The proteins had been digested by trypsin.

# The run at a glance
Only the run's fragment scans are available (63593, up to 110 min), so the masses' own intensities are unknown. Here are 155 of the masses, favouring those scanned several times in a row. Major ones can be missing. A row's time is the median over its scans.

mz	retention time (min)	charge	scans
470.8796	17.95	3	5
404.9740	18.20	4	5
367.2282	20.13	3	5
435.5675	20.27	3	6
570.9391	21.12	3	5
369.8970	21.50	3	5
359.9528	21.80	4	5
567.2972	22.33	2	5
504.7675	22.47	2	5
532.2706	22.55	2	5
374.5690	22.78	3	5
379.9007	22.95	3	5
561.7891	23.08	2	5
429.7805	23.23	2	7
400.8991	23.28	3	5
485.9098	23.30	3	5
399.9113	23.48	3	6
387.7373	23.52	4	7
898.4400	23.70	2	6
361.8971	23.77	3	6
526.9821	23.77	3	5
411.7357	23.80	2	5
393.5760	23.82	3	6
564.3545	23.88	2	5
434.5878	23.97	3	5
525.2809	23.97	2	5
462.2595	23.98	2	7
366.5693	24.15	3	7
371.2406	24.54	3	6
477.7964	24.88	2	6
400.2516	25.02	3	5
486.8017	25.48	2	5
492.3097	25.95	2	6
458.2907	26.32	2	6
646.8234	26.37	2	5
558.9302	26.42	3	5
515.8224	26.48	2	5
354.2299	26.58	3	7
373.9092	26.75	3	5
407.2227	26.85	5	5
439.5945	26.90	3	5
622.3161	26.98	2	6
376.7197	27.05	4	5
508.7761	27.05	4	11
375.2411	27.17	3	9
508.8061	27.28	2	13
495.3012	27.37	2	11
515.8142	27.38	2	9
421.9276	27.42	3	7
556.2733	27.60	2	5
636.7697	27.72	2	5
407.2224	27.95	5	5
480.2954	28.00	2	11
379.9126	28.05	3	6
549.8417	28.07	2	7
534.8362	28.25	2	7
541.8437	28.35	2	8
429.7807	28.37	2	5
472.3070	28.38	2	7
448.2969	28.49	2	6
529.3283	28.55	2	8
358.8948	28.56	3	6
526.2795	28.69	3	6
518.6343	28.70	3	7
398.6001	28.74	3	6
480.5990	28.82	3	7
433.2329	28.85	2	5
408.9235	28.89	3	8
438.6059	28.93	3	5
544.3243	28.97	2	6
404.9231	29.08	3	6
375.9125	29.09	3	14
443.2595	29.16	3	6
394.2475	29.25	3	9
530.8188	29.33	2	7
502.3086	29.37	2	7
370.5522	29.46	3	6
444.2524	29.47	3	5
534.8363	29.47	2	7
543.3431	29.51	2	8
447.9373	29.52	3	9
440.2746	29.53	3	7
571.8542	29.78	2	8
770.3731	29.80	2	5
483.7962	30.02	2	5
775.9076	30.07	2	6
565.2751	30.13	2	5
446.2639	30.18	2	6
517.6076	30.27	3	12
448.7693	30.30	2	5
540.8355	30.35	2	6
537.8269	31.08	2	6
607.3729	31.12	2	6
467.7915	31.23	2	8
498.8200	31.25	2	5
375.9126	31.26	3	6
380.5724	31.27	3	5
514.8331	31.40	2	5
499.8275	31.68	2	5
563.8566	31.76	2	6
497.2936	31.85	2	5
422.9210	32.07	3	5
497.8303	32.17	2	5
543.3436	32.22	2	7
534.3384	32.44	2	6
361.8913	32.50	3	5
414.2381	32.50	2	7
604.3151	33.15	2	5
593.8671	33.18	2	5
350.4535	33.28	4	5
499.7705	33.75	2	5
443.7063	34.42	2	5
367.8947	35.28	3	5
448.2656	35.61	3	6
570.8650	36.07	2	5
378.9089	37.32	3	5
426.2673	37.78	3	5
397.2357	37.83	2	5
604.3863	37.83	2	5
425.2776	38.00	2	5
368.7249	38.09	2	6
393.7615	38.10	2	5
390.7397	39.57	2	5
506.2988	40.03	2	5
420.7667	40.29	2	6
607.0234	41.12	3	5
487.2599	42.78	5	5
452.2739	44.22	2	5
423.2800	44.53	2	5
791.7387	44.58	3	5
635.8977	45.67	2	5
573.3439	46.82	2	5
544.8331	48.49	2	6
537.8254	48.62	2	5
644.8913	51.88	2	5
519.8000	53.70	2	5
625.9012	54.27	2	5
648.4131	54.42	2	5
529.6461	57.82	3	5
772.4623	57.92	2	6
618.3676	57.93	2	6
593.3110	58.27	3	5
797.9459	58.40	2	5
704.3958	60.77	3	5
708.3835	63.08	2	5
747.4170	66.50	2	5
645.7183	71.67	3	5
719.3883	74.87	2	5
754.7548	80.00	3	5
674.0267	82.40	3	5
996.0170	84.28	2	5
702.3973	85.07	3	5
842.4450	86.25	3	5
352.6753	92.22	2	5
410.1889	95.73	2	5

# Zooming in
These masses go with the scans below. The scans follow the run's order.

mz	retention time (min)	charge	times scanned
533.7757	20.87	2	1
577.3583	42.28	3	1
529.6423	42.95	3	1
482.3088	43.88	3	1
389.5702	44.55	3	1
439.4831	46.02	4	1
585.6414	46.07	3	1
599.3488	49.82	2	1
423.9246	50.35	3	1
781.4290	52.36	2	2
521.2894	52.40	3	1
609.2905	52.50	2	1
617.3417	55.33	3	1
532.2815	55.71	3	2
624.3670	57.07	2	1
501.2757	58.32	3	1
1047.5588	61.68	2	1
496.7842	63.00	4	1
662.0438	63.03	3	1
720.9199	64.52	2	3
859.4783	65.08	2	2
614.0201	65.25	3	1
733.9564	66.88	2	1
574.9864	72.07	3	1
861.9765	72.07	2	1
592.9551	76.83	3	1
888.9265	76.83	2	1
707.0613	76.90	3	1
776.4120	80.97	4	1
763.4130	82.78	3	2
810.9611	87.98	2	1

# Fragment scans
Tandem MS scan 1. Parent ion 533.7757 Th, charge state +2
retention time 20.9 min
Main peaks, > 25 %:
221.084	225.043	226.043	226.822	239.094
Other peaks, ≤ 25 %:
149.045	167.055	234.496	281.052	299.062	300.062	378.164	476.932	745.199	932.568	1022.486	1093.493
Explained peaks: no ion series assigned
Hits: no confident match

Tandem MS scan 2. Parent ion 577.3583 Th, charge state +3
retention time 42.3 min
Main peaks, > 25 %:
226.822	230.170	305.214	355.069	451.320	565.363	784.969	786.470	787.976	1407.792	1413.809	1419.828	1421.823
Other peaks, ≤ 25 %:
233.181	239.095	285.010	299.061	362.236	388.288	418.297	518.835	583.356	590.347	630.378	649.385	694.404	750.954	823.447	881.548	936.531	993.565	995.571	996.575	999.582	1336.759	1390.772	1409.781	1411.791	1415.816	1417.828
Explained peaks: y1 = 451.320 | y2 = 565.363 | y3 = 694.404 | y4 = 823.447 | y5 = 936.531 | b1 = 362.236 | b4++ = 518.835 | b5++ = 583.356 | cleaved tag = 305.214
Hits:
* [TMTpro]-GK[TMTpro]IEENK[TMTpro] - probable, 90%

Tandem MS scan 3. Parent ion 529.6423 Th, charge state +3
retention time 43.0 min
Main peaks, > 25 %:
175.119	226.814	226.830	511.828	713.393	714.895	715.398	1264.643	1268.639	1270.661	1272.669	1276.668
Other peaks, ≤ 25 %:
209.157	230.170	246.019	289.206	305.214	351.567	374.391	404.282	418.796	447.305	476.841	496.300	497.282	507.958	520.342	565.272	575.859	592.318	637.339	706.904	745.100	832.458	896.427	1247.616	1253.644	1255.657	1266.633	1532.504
Explained peaks: y1 = 175.119 | y4 = 565.272 | y7++ = 592.318 | b1 = 404.282 | b2++ = 418.796 | b3++ = 447.305 | b4++ = 511.828 | b5++ = 575.859 | b7++ = 706.904 | cleaved tag = 305.214
Hits:
* [TMTpro]-VK[TMTpro]GEQFDR - confident, 99%

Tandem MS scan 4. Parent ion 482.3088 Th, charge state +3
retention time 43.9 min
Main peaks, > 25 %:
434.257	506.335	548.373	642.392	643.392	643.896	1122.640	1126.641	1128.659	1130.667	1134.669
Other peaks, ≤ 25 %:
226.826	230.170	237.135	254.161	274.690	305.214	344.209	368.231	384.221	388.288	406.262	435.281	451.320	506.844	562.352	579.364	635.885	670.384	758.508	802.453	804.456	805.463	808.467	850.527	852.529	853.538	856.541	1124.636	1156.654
Explained peaks: y1 = 451.320 | y2 = 548.373 | y2++ = 274.690 | y4 = 758.508 | y6++ = 506.335 | b1 = 434.257 | b3++ = 344.209 | b3-NH3 = 670.384 | b4-NH3++ = 384.221 | a1 = 406.262 | cleaved tag = 305.214
Hits:
* [TMTpro]-EPRPLPK[TMTpro] - probable, 95%

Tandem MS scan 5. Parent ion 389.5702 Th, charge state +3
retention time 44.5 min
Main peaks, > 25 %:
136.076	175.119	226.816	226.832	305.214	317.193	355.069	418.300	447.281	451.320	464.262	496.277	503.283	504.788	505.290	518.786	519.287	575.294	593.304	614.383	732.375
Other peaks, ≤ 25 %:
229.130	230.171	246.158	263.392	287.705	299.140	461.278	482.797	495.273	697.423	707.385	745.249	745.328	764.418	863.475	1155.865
Explained peaks: y1 = 175.119 | y2 = 246.158 | y3 = 317.193 | y4 = 464.262 | y5 = 593.304 | b1 = 418.300 | b2++ = 287.705 | b5++ = 461.278 | y2-NH3 = 229.130 | y5-H2O = 575.294 | y6-NH3 = 732.375 | cleaved tag = 305.214
Hits:
* [TMTpro]-IREFAAR - probable, 95%

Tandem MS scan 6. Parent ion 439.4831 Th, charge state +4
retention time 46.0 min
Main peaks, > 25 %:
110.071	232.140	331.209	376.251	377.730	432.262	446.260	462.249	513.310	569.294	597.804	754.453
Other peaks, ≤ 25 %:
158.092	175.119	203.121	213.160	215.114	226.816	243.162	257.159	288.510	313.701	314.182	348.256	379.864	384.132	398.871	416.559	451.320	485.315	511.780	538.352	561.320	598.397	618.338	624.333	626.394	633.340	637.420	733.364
Explained peaks: y1 = 175.119 | y2 = 232.140 | y3 = 331.209 | y4 = 462.249 | y5 = 561.320 | y6 = 618.338 | y7 = 733.364 | b1 = 376.251 | b2 = 513.310 | b2++ = 257.159 | b3 = 626.394 | b3++ = 313.701 | b4 = 754.453 | b4++ = 377.730 | b5++ = 446.260 | b6++ = 511.780 | b7++ = 569.294 | b7+++ = 379.864 | b8++ = 597.804 | b8+++ = 398.871 | y1-NH3 = 158.092 | y2-NH3 = 215.114 | y3-NH3 = 314.182 | a1 = 348.256 | a2 = 485.315 | a3 = 598.397 | int. HMD = 384.132 | immonium H = 110.071
Hits:
* [TMTpro]-AHLQHMDGVMVGR - confident, 99%

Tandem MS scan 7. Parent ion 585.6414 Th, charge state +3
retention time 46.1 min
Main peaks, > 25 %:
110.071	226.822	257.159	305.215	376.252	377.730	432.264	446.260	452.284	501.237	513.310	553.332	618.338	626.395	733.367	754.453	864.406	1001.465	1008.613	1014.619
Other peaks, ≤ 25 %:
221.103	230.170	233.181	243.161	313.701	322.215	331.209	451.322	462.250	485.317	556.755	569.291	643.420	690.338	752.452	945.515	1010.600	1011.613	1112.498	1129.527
Same neutral mass as scan 6, in a different charge state and at about the same time. Shared peaks include scan 6's b4, b4++, b5++, b7++, y3, y4, y6 and y7.
Explained peaks: y3 = 331.209 | y4 = 462.250 | y6 = 618.338 | y7 = 733.367 | y8 = 864.406 | y9 = 1001.465 | y9++ = 501.237 | y10 = 1129.527 | y12++ = 690.338 | b1 = 376.252 | b2 = 513.310 | b2++ = 257.159 | b3 = 626.395 | b3++ = 313.701 | b4 = 754.453 | b4++ = 377.730 | b5++ = 446.260 | b7++ = 569.291 | y10-NH3 = 1112.498 | y10-NH3++ = 556.755 | a2 = 485.317 | immonium H = 110.071 | cleaved tag = 305.215
Hits:
* [TMTpro]-AHLQHMDGVMVGR - confident, 99%

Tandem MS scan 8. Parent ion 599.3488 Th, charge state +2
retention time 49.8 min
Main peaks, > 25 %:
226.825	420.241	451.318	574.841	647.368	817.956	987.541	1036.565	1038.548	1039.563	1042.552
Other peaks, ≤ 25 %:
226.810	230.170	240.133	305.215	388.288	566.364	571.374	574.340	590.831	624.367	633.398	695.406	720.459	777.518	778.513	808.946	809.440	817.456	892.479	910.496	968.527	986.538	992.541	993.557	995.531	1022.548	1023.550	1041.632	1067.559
Explained peaks: b3 = 624.367 | b4 = 695.406 | b5 = 809.440 | b6 = 910.496 | b6-H2O = 892.479 | precursor-NH3++ = 590.831 | cleaved tag = 305.215
Hits:
* [TMTpro]-TFAANTIR - probable, 90%

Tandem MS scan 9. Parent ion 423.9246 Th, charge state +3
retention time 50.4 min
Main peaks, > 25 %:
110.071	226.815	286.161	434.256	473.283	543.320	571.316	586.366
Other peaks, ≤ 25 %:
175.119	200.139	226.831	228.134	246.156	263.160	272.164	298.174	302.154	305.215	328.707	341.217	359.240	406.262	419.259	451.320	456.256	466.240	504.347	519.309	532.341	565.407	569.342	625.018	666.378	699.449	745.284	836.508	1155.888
Explained peaks: y1 = 175.119 | y2 = 246.156 | y3 = 359.240 | y4 = 473.283 | y5 = 586.366 | y6 = 699.449 | y7 = 836.508 | b1 = 434.256 | b2 = 571.316 | b2++ = 286.161 | y4-NH3 = 456.256 | y5-NH3 = 569.342 | a1 = 406.262 | a2 = 543.320 | int. IN-CO = 200.139 | int. IN = 228.134 | int. IIN = 341.217 | immonium H = 110.071 | cleaved tag = 305.215
Hits:
* [TMTpro]-EHIINLAR - confident, 99%

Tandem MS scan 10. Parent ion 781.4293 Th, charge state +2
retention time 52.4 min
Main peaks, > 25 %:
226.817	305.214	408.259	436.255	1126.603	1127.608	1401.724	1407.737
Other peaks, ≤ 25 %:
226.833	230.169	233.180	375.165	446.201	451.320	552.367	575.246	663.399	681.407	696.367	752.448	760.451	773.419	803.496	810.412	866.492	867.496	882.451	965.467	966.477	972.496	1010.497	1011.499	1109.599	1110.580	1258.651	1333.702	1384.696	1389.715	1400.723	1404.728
Explained peaks: y1 = 451.320 | y2 = 552.367 | y3 = 681.407 | y4 = 752.448 | y5 = 866.492 | y7 = 1126.603 | b1 = 436.255 | b3 = 696.367 | b4 = 810.412 | b6 = 1010.497 | y3-H2O = 663.399 | a1 = 408.259 | int. PYN = 375.165 | int. PYNA = 446.201 | int. PYNAE = 575.246 | cleaved tag = 305.214 | y5 isotope = 867.496
Hits:
* [TMTpro]-MPYNAETK[TMTpro] - confident, 99%

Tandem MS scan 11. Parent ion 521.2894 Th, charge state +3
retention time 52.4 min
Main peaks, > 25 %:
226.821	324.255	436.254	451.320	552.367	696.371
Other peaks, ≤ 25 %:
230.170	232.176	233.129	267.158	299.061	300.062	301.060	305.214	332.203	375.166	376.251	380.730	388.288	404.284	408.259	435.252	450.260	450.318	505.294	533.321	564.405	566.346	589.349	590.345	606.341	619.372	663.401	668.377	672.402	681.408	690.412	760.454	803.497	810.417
The same neutral mass as scan 10, in a different charge state and at about the same time. Recurring here: scan 10's b1, b3, b4, y1, y2 and y3.
Explained peaks: y1 = 451.320 | y2 = 552.367 | y3 = 681.408 | b1 = 436.254 | b3 = 696.371 | b4 = 810.417 | y3-H2O = 663.401 | y3-H2O++ = 332.203 | a1 = 408.259 | a3 = 668.377 | int. PYN = 375.166 | cleaved tag = 305.214
Hits:
* [TMTpro]-MPYNAETK[TMTpro] - confident, 99%

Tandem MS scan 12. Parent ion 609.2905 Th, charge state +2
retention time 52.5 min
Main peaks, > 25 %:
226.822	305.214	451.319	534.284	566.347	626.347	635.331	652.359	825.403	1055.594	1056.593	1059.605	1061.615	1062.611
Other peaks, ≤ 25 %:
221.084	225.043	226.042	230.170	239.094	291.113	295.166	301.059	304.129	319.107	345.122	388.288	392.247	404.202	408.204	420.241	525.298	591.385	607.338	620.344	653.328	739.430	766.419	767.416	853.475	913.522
Explained peaks: no ion series assigned
Hits: no peptide assigned

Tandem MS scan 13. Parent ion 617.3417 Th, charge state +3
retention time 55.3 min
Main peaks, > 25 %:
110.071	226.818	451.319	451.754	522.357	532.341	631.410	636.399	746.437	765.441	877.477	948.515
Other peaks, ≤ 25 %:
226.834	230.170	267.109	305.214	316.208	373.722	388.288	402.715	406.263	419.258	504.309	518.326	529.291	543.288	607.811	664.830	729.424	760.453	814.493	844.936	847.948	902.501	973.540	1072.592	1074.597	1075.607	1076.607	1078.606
Explained peaks: y1 = 451.319 | y2 = 522.357 | y3 = 636.399 | y4 = 765.441 | y5 = 902.501 | y5++ = 451.754 | y6 = 973.540 | b1 = 419.258 | b2 = 532.341 | b3 = 631.410 | b4 = 746.437 | b5 = 877.477 | b6 = 948.515 | b7++ = 543.288 | b8++ = 607.811 | b9++ = 664.830 | int. HE = 267.109 | immonium H = 110.071 | cleaved tag = 305.214
Hits:
* [TMTpro]-NLVDMAHENAK[TMTpro] - confident, 99%

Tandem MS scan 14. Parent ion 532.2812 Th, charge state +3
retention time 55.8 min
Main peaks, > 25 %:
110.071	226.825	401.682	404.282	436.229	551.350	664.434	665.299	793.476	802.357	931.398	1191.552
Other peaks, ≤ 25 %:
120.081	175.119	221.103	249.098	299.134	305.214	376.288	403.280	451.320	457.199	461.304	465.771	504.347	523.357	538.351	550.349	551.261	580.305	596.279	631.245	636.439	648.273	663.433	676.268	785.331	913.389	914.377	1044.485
Explained peaks: y1 = 175.119 | y3 = 436.229 | y4 = 551.261 | y5 = 665.299 | y6 = 802.357 | y6++ = 401.682 | y7 = 931.398 | y8 = 1044.485 | y9 = 1191.552 | y9++ = 596.279 | b1 = 404.282 | b2 = 551.350 | b3 = 664.434 | b4 = 793.476 | b5++ = 465.771 | b7++ = 580.305 | y5-NH3 = 648.273 | y6-NH3 = 785.331 | y7-H2O = 913.389 | y7-NH3 = 914.377 | y7-H2O++ = 457.199 | a1 = 376.288 | a2 = 523.357 | a3 = 636.439 | immonium H = 110.071 | immonium F = 120.081 | cleaved tag = 305.214
Hits:
* [TMTpro]-VFIEHNDNFR - confident, 99%

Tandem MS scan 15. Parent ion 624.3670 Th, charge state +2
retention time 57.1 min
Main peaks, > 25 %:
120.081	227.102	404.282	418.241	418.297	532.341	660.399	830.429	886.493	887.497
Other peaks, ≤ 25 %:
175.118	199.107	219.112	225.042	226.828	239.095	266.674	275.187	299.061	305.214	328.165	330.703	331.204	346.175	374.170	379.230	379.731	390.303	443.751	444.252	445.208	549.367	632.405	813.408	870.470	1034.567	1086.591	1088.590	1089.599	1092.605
Explained peaks: y1 = 175.118 | y4 = 418.241 | y8 = 830.429 | b1 = 418.297 | y8-NH3 = 813.408 | a1 = 390.303 | cleaved tag = 305.214
Hits:
* [TMTpro]-IPLSDGSVR - probable, 90%

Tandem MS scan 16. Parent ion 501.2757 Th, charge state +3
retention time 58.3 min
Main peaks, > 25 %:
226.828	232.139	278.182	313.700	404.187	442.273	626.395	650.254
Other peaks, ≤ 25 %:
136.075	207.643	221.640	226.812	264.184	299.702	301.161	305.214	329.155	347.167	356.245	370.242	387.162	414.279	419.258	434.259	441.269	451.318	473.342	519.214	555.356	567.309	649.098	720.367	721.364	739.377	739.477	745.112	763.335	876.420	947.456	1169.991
Explained peaks: y2 = 232.139 | y3 = 347.167 | y4 = 404.187 | y5 = 519.214 | y6 = 650.254 | y7 = 763.335 | y8 = 876.420 | y9 = 947.456 | b1 = 442.273 | b1++ = 221.640 | b2 = 555.356 | b2++ = 278.182 | b3 = 626.395 | b3++ = 313.700 | b4 = 739.477 | b4++ = 370.242 | y3-H2O = 329.155 | y4-NH3 = 387.162 | a1 = 414.279 | cleaved tag = 305.214
Hits:
* [TMTpro]-HIAIIMDGN[Deamidated]GR - confident, 99%

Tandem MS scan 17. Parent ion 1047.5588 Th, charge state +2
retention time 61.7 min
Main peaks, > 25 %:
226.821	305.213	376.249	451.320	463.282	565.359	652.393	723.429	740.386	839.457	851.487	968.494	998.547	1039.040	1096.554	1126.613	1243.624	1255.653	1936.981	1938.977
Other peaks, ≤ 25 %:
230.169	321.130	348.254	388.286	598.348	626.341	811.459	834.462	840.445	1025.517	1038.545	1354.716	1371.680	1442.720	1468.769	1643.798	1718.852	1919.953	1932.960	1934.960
Explained peaks: y1 = 451.320 | y2 = 565.359 | y3 = 652.393 | y4 = 723.429 | y5 = 851.487 | y6 = 998.547 | y8 = 1126.613 | y9 = 1255.653 | y10 = 1354.716 | y11 = 1468.769 | y13 = 1718.852 | b1 = 376.249 | b2 = 463.282 | b3 = 626.341 | b4 = 740.386 | b5 = 839.457 | b6 = 968.494 | b7 = 1025.517 | b8 = 1096.554 | b9 = 1243.624 | b10 = 1371.680 | b11 = 1442.720 | b13 = 1643.798 | y5-NH3 = 834.462 | a1 = 348.254 | a3 = 598.348 | a5 = 811.459 | precursor-H2O++ = 1038.545 | precursor-NH3++ = 1039.040 | cleaved tag = 305.213
Hits:
* [TMTpro]-ASYNVEGAFQASNK[TMTpro] - confident, 99%

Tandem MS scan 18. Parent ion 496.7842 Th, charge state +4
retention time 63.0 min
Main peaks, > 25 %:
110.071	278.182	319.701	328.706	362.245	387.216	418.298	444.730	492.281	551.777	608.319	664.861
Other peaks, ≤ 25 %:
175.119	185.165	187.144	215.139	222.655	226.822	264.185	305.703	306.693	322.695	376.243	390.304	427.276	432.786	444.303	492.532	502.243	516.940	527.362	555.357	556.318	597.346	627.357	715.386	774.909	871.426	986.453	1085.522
Explained peaks: y1 = 175.119 | y3 = 444.303 | y3++ = 222.655 | y5++ = 322.695 | y6++ = 387.216 | y7++ = 444.730 | y8++ = 502.243 | y9++ = 551.777 | y10++ = 608.319 | y11++ = 664.861 | y12++ = 715.386 | b1 = 418.298 | b2 = 555.357 | b2++ = 278.182 | b3++ = 328.706 | y3-NH3 = 427.276 | y4-NH3 = 556.318 | y5-NH3 = 627.357 | y7-NH3 = 871.426 | y8-NH3 = 986.453 | y9-NH3 = 1085.522 | y13-H2O++ = 774.909 | b3-H2O++ = 319.701 | b4-H2O++ = 376.243 | b5-H2O++ = 432.786 | b8-H2O++ = 597.346 | a1 = 390.304 | a2 = 527.362 | precursor-H2O++++ = 492.281 | precursor-NH3++++ = 492.532 | int. TL-CO = 187.144 | int. TL = 215.139 | immonium H = 110.071
Hits:
* [TMTpro]-LHTLIVDDEAELRR - confident, 99%

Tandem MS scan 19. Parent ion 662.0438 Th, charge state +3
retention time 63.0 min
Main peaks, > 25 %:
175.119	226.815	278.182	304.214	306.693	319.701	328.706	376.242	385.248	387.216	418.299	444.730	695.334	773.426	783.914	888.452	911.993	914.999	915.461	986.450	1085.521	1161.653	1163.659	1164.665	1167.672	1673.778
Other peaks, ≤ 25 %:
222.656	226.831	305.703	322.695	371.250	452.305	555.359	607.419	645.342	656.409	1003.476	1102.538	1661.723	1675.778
The same neutral mass as scan 18, at another charge and at about the same time. The peaks in common include that scan's b2, b2++, b3++, y1, y3++, y5++, y6++ and y7++.
Explained peaks: y1 = 175.119 | y3++ = 222.656 | y5++ = 322.695 | y6 = 773.426 | y6++ = 387.216 | y7 = 888.452 | y7++ = 444.730 | y8 = 1003.476 | y9 = 1102.538 | y13++ = 783.914 | b1 = 418.299 | b2 = 555.359 | b2++ = 278.182 | b3 = 656.409 | b3++ = 328.706 | b4++ = 385.248 | y8-NH3 = 986.450 | y9-NH3 = 1085.521 | b3-H2O++ = 319.701 | b4-H2O++ = 376.242
Hits:
* [TMTpro]-LHTLIVDDEAELRR - confident, 99%

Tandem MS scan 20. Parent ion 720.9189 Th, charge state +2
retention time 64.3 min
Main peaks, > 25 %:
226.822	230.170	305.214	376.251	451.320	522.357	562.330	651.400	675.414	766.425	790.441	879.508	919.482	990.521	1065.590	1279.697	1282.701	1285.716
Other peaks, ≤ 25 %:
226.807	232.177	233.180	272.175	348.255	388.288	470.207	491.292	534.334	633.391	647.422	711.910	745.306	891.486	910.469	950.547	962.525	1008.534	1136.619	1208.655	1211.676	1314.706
Explained peaks: y1 = 451.320 | y2 = 522.357 | y3 = 651.400 | y4 = 766.425 | y5 = 879.508 | y6 = 1065.590 | b1 = 376.251 | b2 = 562.330 | b3 = 675.414 | b4 = 790.441 | b5 = 919.482 | b6 = 990.521 | y3-H2O = 633.391 | a1 = 348.255 | a2 = 534.334 | a3 = 647.422 | a5 = 891.486 | a6 = 962.525 | precursor-H2O++ = 711.910 | cleaved tag = 305.214
Hits:
* [TMTpro]-AWIDEAK[TMTpro] - confident, 99%

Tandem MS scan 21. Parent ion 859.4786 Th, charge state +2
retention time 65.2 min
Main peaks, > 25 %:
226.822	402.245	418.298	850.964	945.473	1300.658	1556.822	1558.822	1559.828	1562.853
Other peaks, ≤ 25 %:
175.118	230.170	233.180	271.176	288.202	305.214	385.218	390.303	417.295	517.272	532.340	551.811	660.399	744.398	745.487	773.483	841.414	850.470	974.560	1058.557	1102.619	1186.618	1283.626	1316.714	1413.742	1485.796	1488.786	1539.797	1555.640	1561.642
Explained peaks: y1 = 175.118 | y2 = 288.202 | y3 = 402.245 | y4 = 517.272 | y6 = 744.398 | y8 = 945.473 | y9 = 1058.557 | y10 = 1186.618 | y11 = 1300.658 | b1 = 418.298 | b2 = 532.340 | b3 = 660.399 | b4 = 773.483 | b6 = 974.560 | b7 = 1102.619 | b9 = 1316.714 | y2-NH3 = 271.176 | y3-NH3 = 385.218 | y7-NH3 = 841.414 | y11-NH3 = 1283.626 | a1 = 390.303 | a4 = 745.487 | precursor-H2O++ = 850.470 | precursor-NH3++ = 850.964 | cleaved tag = 305.214
Hits:
* [TMTpro]-LNQLSNQVDNLR - confident, 99%

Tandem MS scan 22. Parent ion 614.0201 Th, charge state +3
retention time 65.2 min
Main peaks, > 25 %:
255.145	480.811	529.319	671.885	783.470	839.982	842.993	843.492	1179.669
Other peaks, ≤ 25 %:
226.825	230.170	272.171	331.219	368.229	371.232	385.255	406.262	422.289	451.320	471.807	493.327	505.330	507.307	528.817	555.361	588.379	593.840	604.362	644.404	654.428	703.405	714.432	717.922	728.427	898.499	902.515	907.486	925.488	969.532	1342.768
Explained peaks: y1 = 451.320 | y2 = 588.379 | y3 = 703.405 | b3 = 604.362 | b6 = 925.488 | b6-H2O = 907.486
Hits:
* [TMTpro]-GELYASVIDHK[TMTpro] - possible, 55%
* [TMTpro]-GEIYASVIDHK[TMTpro] - unlikely, 30%

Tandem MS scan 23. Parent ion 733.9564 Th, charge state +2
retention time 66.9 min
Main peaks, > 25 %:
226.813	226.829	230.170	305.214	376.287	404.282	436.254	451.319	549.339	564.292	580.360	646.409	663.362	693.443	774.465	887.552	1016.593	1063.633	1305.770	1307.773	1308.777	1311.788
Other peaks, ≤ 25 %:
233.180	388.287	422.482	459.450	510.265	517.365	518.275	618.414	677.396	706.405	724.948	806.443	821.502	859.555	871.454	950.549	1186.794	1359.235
Explained peaks: y1 = 451.319 | y2 = 580.360 | y3 = 693.443 | y4 = 821.502 | y5 = 950.549 | y6 = 1063.633 | b1 = 404.282 | b2 = 517.365 | b3 = 646.409 | b4 = 774.465 | b5 = 887.552 | b6 = 1016.593 | a1 = 376.287 | a3 = 618.414 | a5 = 859.555 | precursor-H2O++ = 724.948 | cleaved tag = 305.214
Hits:
* [TMTpro]-VLEQIEK[TMTpro] - confident, 99%

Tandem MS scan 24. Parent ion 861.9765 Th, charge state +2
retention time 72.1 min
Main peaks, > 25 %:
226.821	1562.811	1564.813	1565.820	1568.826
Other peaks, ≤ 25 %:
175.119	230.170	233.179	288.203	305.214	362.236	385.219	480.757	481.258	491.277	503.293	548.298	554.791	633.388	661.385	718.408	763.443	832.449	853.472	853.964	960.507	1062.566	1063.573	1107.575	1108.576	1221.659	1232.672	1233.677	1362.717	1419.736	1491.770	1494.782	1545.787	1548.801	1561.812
Explained peaks: y1 = 175.119 | y2 = 288.203 | y4 = 503.293 | y6 = 763.443 | y9 = 1062.566 | y11 = 1232.672 | b1 = 362.236 | b2 = 491.277 | b3 = 548.298 | b4 = 661.385 | b5 = 718.408 | b6 = 832.449 | b7 = 960.507 | b8 = 1107.575 | y3-NH3 = 385.219 | a4 = 633.388 | cleaved tag = 305.214
Hits:
* [TMTpro]-GEGLGNQFLTNIR - confident, 99%

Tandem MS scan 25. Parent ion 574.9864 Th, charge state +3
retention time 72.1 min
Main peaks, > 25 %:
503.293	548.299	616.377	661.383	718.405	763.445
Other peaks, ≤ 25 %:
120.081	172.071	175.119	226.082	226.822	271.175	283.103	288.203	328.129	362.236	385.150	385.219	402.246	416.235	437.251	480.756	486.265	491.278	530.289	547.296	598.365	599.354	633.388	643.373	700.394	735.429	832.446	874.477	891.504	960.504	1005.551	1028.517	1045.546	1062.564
Same neutral mass as scan 24, at another charge and at about the same time. The peaks in common include scan 24's b5, b6, b7, y1, y2, y4, y6 and y9.
Explained peaks: y1 = 175.119 | y2 = 288.203 | y3 = 402.246 | y4 = 503.293 | y5 = 616.377 | y6 = 763.445 | y7 = 891.504 | y8 = 1005.551 | y9 = 1062.564 | b1 = 362.236 | b2 = 491.278 | b3 = 548.299 | b4 = 661.383 | b5 = 718.405 | b6 = 832.446 | b7 = 960.504 | y2-NH3 = 271.175 | y3-NH3 = 385.219 | y4-NH3 = 486.265 | y5-H2O = 598.365 | y5-NH3 = 599.354 | y7-NH3 = 874.477 | y7-H2O++ = 437.251 | y9-NH3 = 1045.546 | b3-H2O = 530.289 | b4-H2O = 643.373 | b5-H2O = 700.394 | a4 = 633.388 | int. GN = 172.071 | immonium F = 120.081
Hits:
* [TMTpro]-GEGLGNQFLTNIR - confident, 99%

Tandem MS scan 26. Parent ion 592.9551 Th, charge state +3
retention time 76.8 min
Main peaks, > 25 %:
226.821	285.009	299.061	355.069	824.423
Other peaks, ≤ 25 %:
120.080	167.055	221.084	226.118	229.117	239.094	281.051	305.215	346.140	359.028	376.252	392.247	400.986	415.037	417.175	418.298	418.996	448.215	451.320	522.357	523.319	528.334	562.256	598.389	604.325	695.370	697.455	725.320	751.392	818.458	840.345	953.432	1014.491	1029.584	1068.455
Explained peaks: y4 = 448.215 | y5 = 562.256 | y6 = 725.320 | y7 = 840.345 | y8 = 953.432 | y9 = 1068.455 | b1 = 376.252 | b2 = 523.319 | b4 = 824.423 | immonium F = 120.080 | cleaved tag = 305.215
Hits:
* [TMTpro]-AFWDIDYNSGER - confident, 99%

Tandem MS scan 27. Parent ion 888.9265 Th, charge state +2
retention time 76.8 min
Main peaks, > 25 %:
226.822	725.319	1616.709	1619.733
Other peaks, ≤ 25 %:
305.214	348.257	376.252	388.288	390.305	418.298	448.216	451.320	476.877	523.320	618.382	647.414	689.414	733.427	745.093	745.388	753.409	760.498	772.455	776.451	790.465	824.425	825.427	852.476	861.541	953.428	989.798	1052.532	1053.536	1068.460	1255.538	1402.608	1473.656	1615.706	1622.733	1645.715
The same neutral mass as scan 26, at another charge and at about the same time. The peaks in common include that scan's b1, b2, b4, y4, y6, y8 and y9.
Explained peaks: y4 = 448.216 | y6 = 725.319 | y8 = 953.428 | y9 = 1068.460 | b1 = 376.252 | b2 = 523.320 | b4 = 824.425 | b6 = 1052.532 | a1 = 348.257 | cleaved tag = 305.214
Hits:
* [TMTpro]-AFWDIDYNSGER - confident, 99%

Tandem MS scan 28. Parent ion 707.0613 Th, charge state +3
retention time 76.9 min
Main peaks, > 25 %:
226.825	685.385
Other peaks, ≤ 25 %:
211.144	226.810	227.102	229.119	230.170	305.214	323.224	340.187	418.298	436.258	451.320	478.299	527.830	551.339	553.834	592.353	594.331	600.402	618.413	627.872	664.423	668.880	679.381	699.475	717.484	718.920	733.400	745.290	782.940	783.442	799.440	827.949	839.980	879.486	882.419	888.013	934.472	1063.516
Explained peaks: y6 = 733.400 | y8 = 934.472 | y9 = 1063.516 | b3 = 618.413 | b4 = 717.484 | b3-H2O = 600.402 | b4-H2O = 699.475 | cleaved tag = 305.214
Hits:
* [TMTpro]-VLTVPELESNPQYVAR - probable, 90%

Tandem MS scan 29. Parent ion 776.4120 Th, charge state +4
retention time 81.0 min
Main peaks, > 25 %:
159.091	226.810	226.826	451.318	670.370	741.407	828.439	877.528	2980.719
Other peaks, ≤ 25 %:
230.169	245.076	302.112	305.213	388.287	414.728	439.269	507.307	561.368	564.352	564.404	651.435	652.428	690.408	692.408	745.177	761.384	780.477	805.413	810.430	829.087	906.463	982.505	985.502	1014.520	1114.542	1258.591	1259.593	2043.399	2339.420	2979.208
Explained peaks: y1 = 451.318 | y2 = 564.404 | y3 = 651.435 | y4 = 780.477 | y5 = 877.528 | y5++ = 439.269 | b2 = 507.307 | b3 = 670.370 | b4 = 741.407 | b5 = 828.439 | b6 = 1014.520 | b8 = 1258.591 | b5-H2O = 810.430 | int. DE = 245.076 | int. WD = 302.112 | int. K[TMTpro]Q = 561.368 | int. MK[TMTpro] = 564.352 | int. K[TMTpro]QE = 690.408 | int. MK[TMTpro]Q = 692.408 | immonium W = 159.091 | cleaved tag = 305.213
Hits:
* [TMTpro]-TTYASWDEFMK[TMTpro]QEPESIK[TMTpro] - confident, 99%

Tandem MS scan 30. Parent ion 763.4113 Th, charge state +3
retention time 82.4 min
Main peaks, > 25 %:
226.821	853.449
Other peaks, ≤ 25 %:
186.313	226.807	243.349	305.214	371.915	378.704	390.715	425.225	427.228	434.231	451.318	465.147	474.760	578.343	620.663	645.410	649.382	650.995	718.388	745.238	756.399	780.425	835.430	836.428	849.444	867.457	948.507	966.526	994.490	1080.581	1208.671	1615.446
Explained peaks: y7 = 756.399 | y7++ = 378.704 | y8 = 853.449 | y8++ = 427.228 | y10 = 1080.581 | b3 = 578.343 | b4 = 649.382 | b5 = 780.425 | b6 = 867.457 | b7 = 966.526 | y8-NH3 = 836.428 | b6-H2O = 849.444 | b7-H2O = 948.507 | cleaved tag = 305.214
Hits:
* [TMTpro]-TATAMSVIENLPPGNAELR - probable, 90%

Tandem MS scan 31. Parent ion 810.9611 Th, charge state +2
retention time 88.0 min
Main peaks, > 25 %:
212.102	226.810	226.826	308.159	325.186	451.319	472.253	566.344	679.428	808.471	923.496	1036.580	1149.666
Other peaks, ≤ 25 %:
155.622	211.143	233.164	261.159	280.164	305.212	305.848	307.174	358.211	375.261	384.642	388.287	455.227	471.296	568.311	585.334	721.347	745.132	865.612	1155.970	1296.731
Explained peaks: y1 = 451.319 | y2 = 566.344 | y3 = 679.428 | y4 = 808.471 | y5 = 923.496 | y6 = 1036.580 | y7 = 1149.666 | y8 = 1296.731 | b2 = 212.102 | b3 = 325.186 | b4 = 472.253 | b5 = 585.334 | b3-H2O = 307.174 | b3-NH3 = 308.159 | b4-NH3 = 455.227 | b5-NH3 = 568.311 | int. PL = 211.143 | int. LF-CO = 233.164 | int. LF = 261.159 | int. PLF = 358.211 | int. PLFL = 471.296 | cleaved tag = 305.212
Hits:
* NPLFLLDEIDK[TMTpro] - confident, 99%

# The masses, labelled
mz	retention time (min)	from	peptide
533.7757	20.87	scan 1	unknown
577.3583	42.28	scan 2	[TMTpro]-GK[TMTpro]IEENK[TMTpro]
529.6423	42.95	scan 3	[TMTpro]-VK[TMTpro]GEQFDR
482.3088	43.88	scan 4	[TMTpro]-EPRPLPK[TMTpro]
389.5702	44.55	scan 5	[TMTpro]-IREFAAR
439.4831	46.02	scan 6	[TMTpro]-AHLQHMDGVMVGR
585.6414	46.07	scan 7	[TMTpro]-AHLQHMDGVMVGR
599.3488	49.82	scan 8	[TMTpro]-TFAANTIR
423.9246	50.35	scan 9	[TMTpro]-EHIINLAR
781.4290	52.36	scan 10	[TMTpro]-MPYNAETK[TMTpro]
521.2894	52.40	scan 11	[TMTpro]-MPYNAETK[TMTpro]
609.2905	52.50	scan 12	unknown
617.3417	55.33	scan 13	[TMTpro]-NLVDMAHENAK[TMTpro]
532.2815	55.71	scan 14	[TMTpro]-VFIEHNDNFR
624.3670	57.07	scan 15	[TMTpro]-IPLSDGSVR
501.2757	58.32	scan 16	[TMTpro]-HIAIIMDGN[Deamidated]GR
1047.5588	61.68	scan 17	[TMTpro]-ASYNVEGAFQASNK[TMTpro]
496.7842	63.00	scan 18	[TMTpro]-LHTLIVDDEAELRR
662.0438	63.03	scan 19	[TMTpro]-LHTLIVDDEAELRR
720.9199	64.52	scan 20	[TMTpro]-AWIDEAK[TMTpro]
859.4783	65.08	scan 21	[TMTpro]-LNQLSNQVDNLR
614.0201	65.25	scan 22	[TMTpro]-GELYASVIDHK[TMTpro] (I or L uncertain)
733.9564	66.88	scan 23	[TMTpro]-VLEQIEK[TMTpro]
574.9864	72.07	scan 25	[TMTpro]-GEGLGNQFLTNIR
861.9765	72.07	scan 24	[TMTpro]-GEGLGNQFLTNIR
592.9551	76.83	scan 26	[TMTpro]-AFWDIDYNSGER
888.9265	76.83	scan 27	[TMTpro]-AFWDIDYNSGER
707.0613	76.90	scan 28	[TMTpro]-VLTVPELESNPQYVAR
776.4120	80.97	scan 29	[TMTpro]-TTYASWDEFMK[TMTpro]QEPESIK[TMTpro]
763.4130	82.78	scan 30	[TMTpro]-TATAMSVIENLPPGNAELR
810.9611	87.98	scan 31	NPLFLLDEIDK[TMTpro]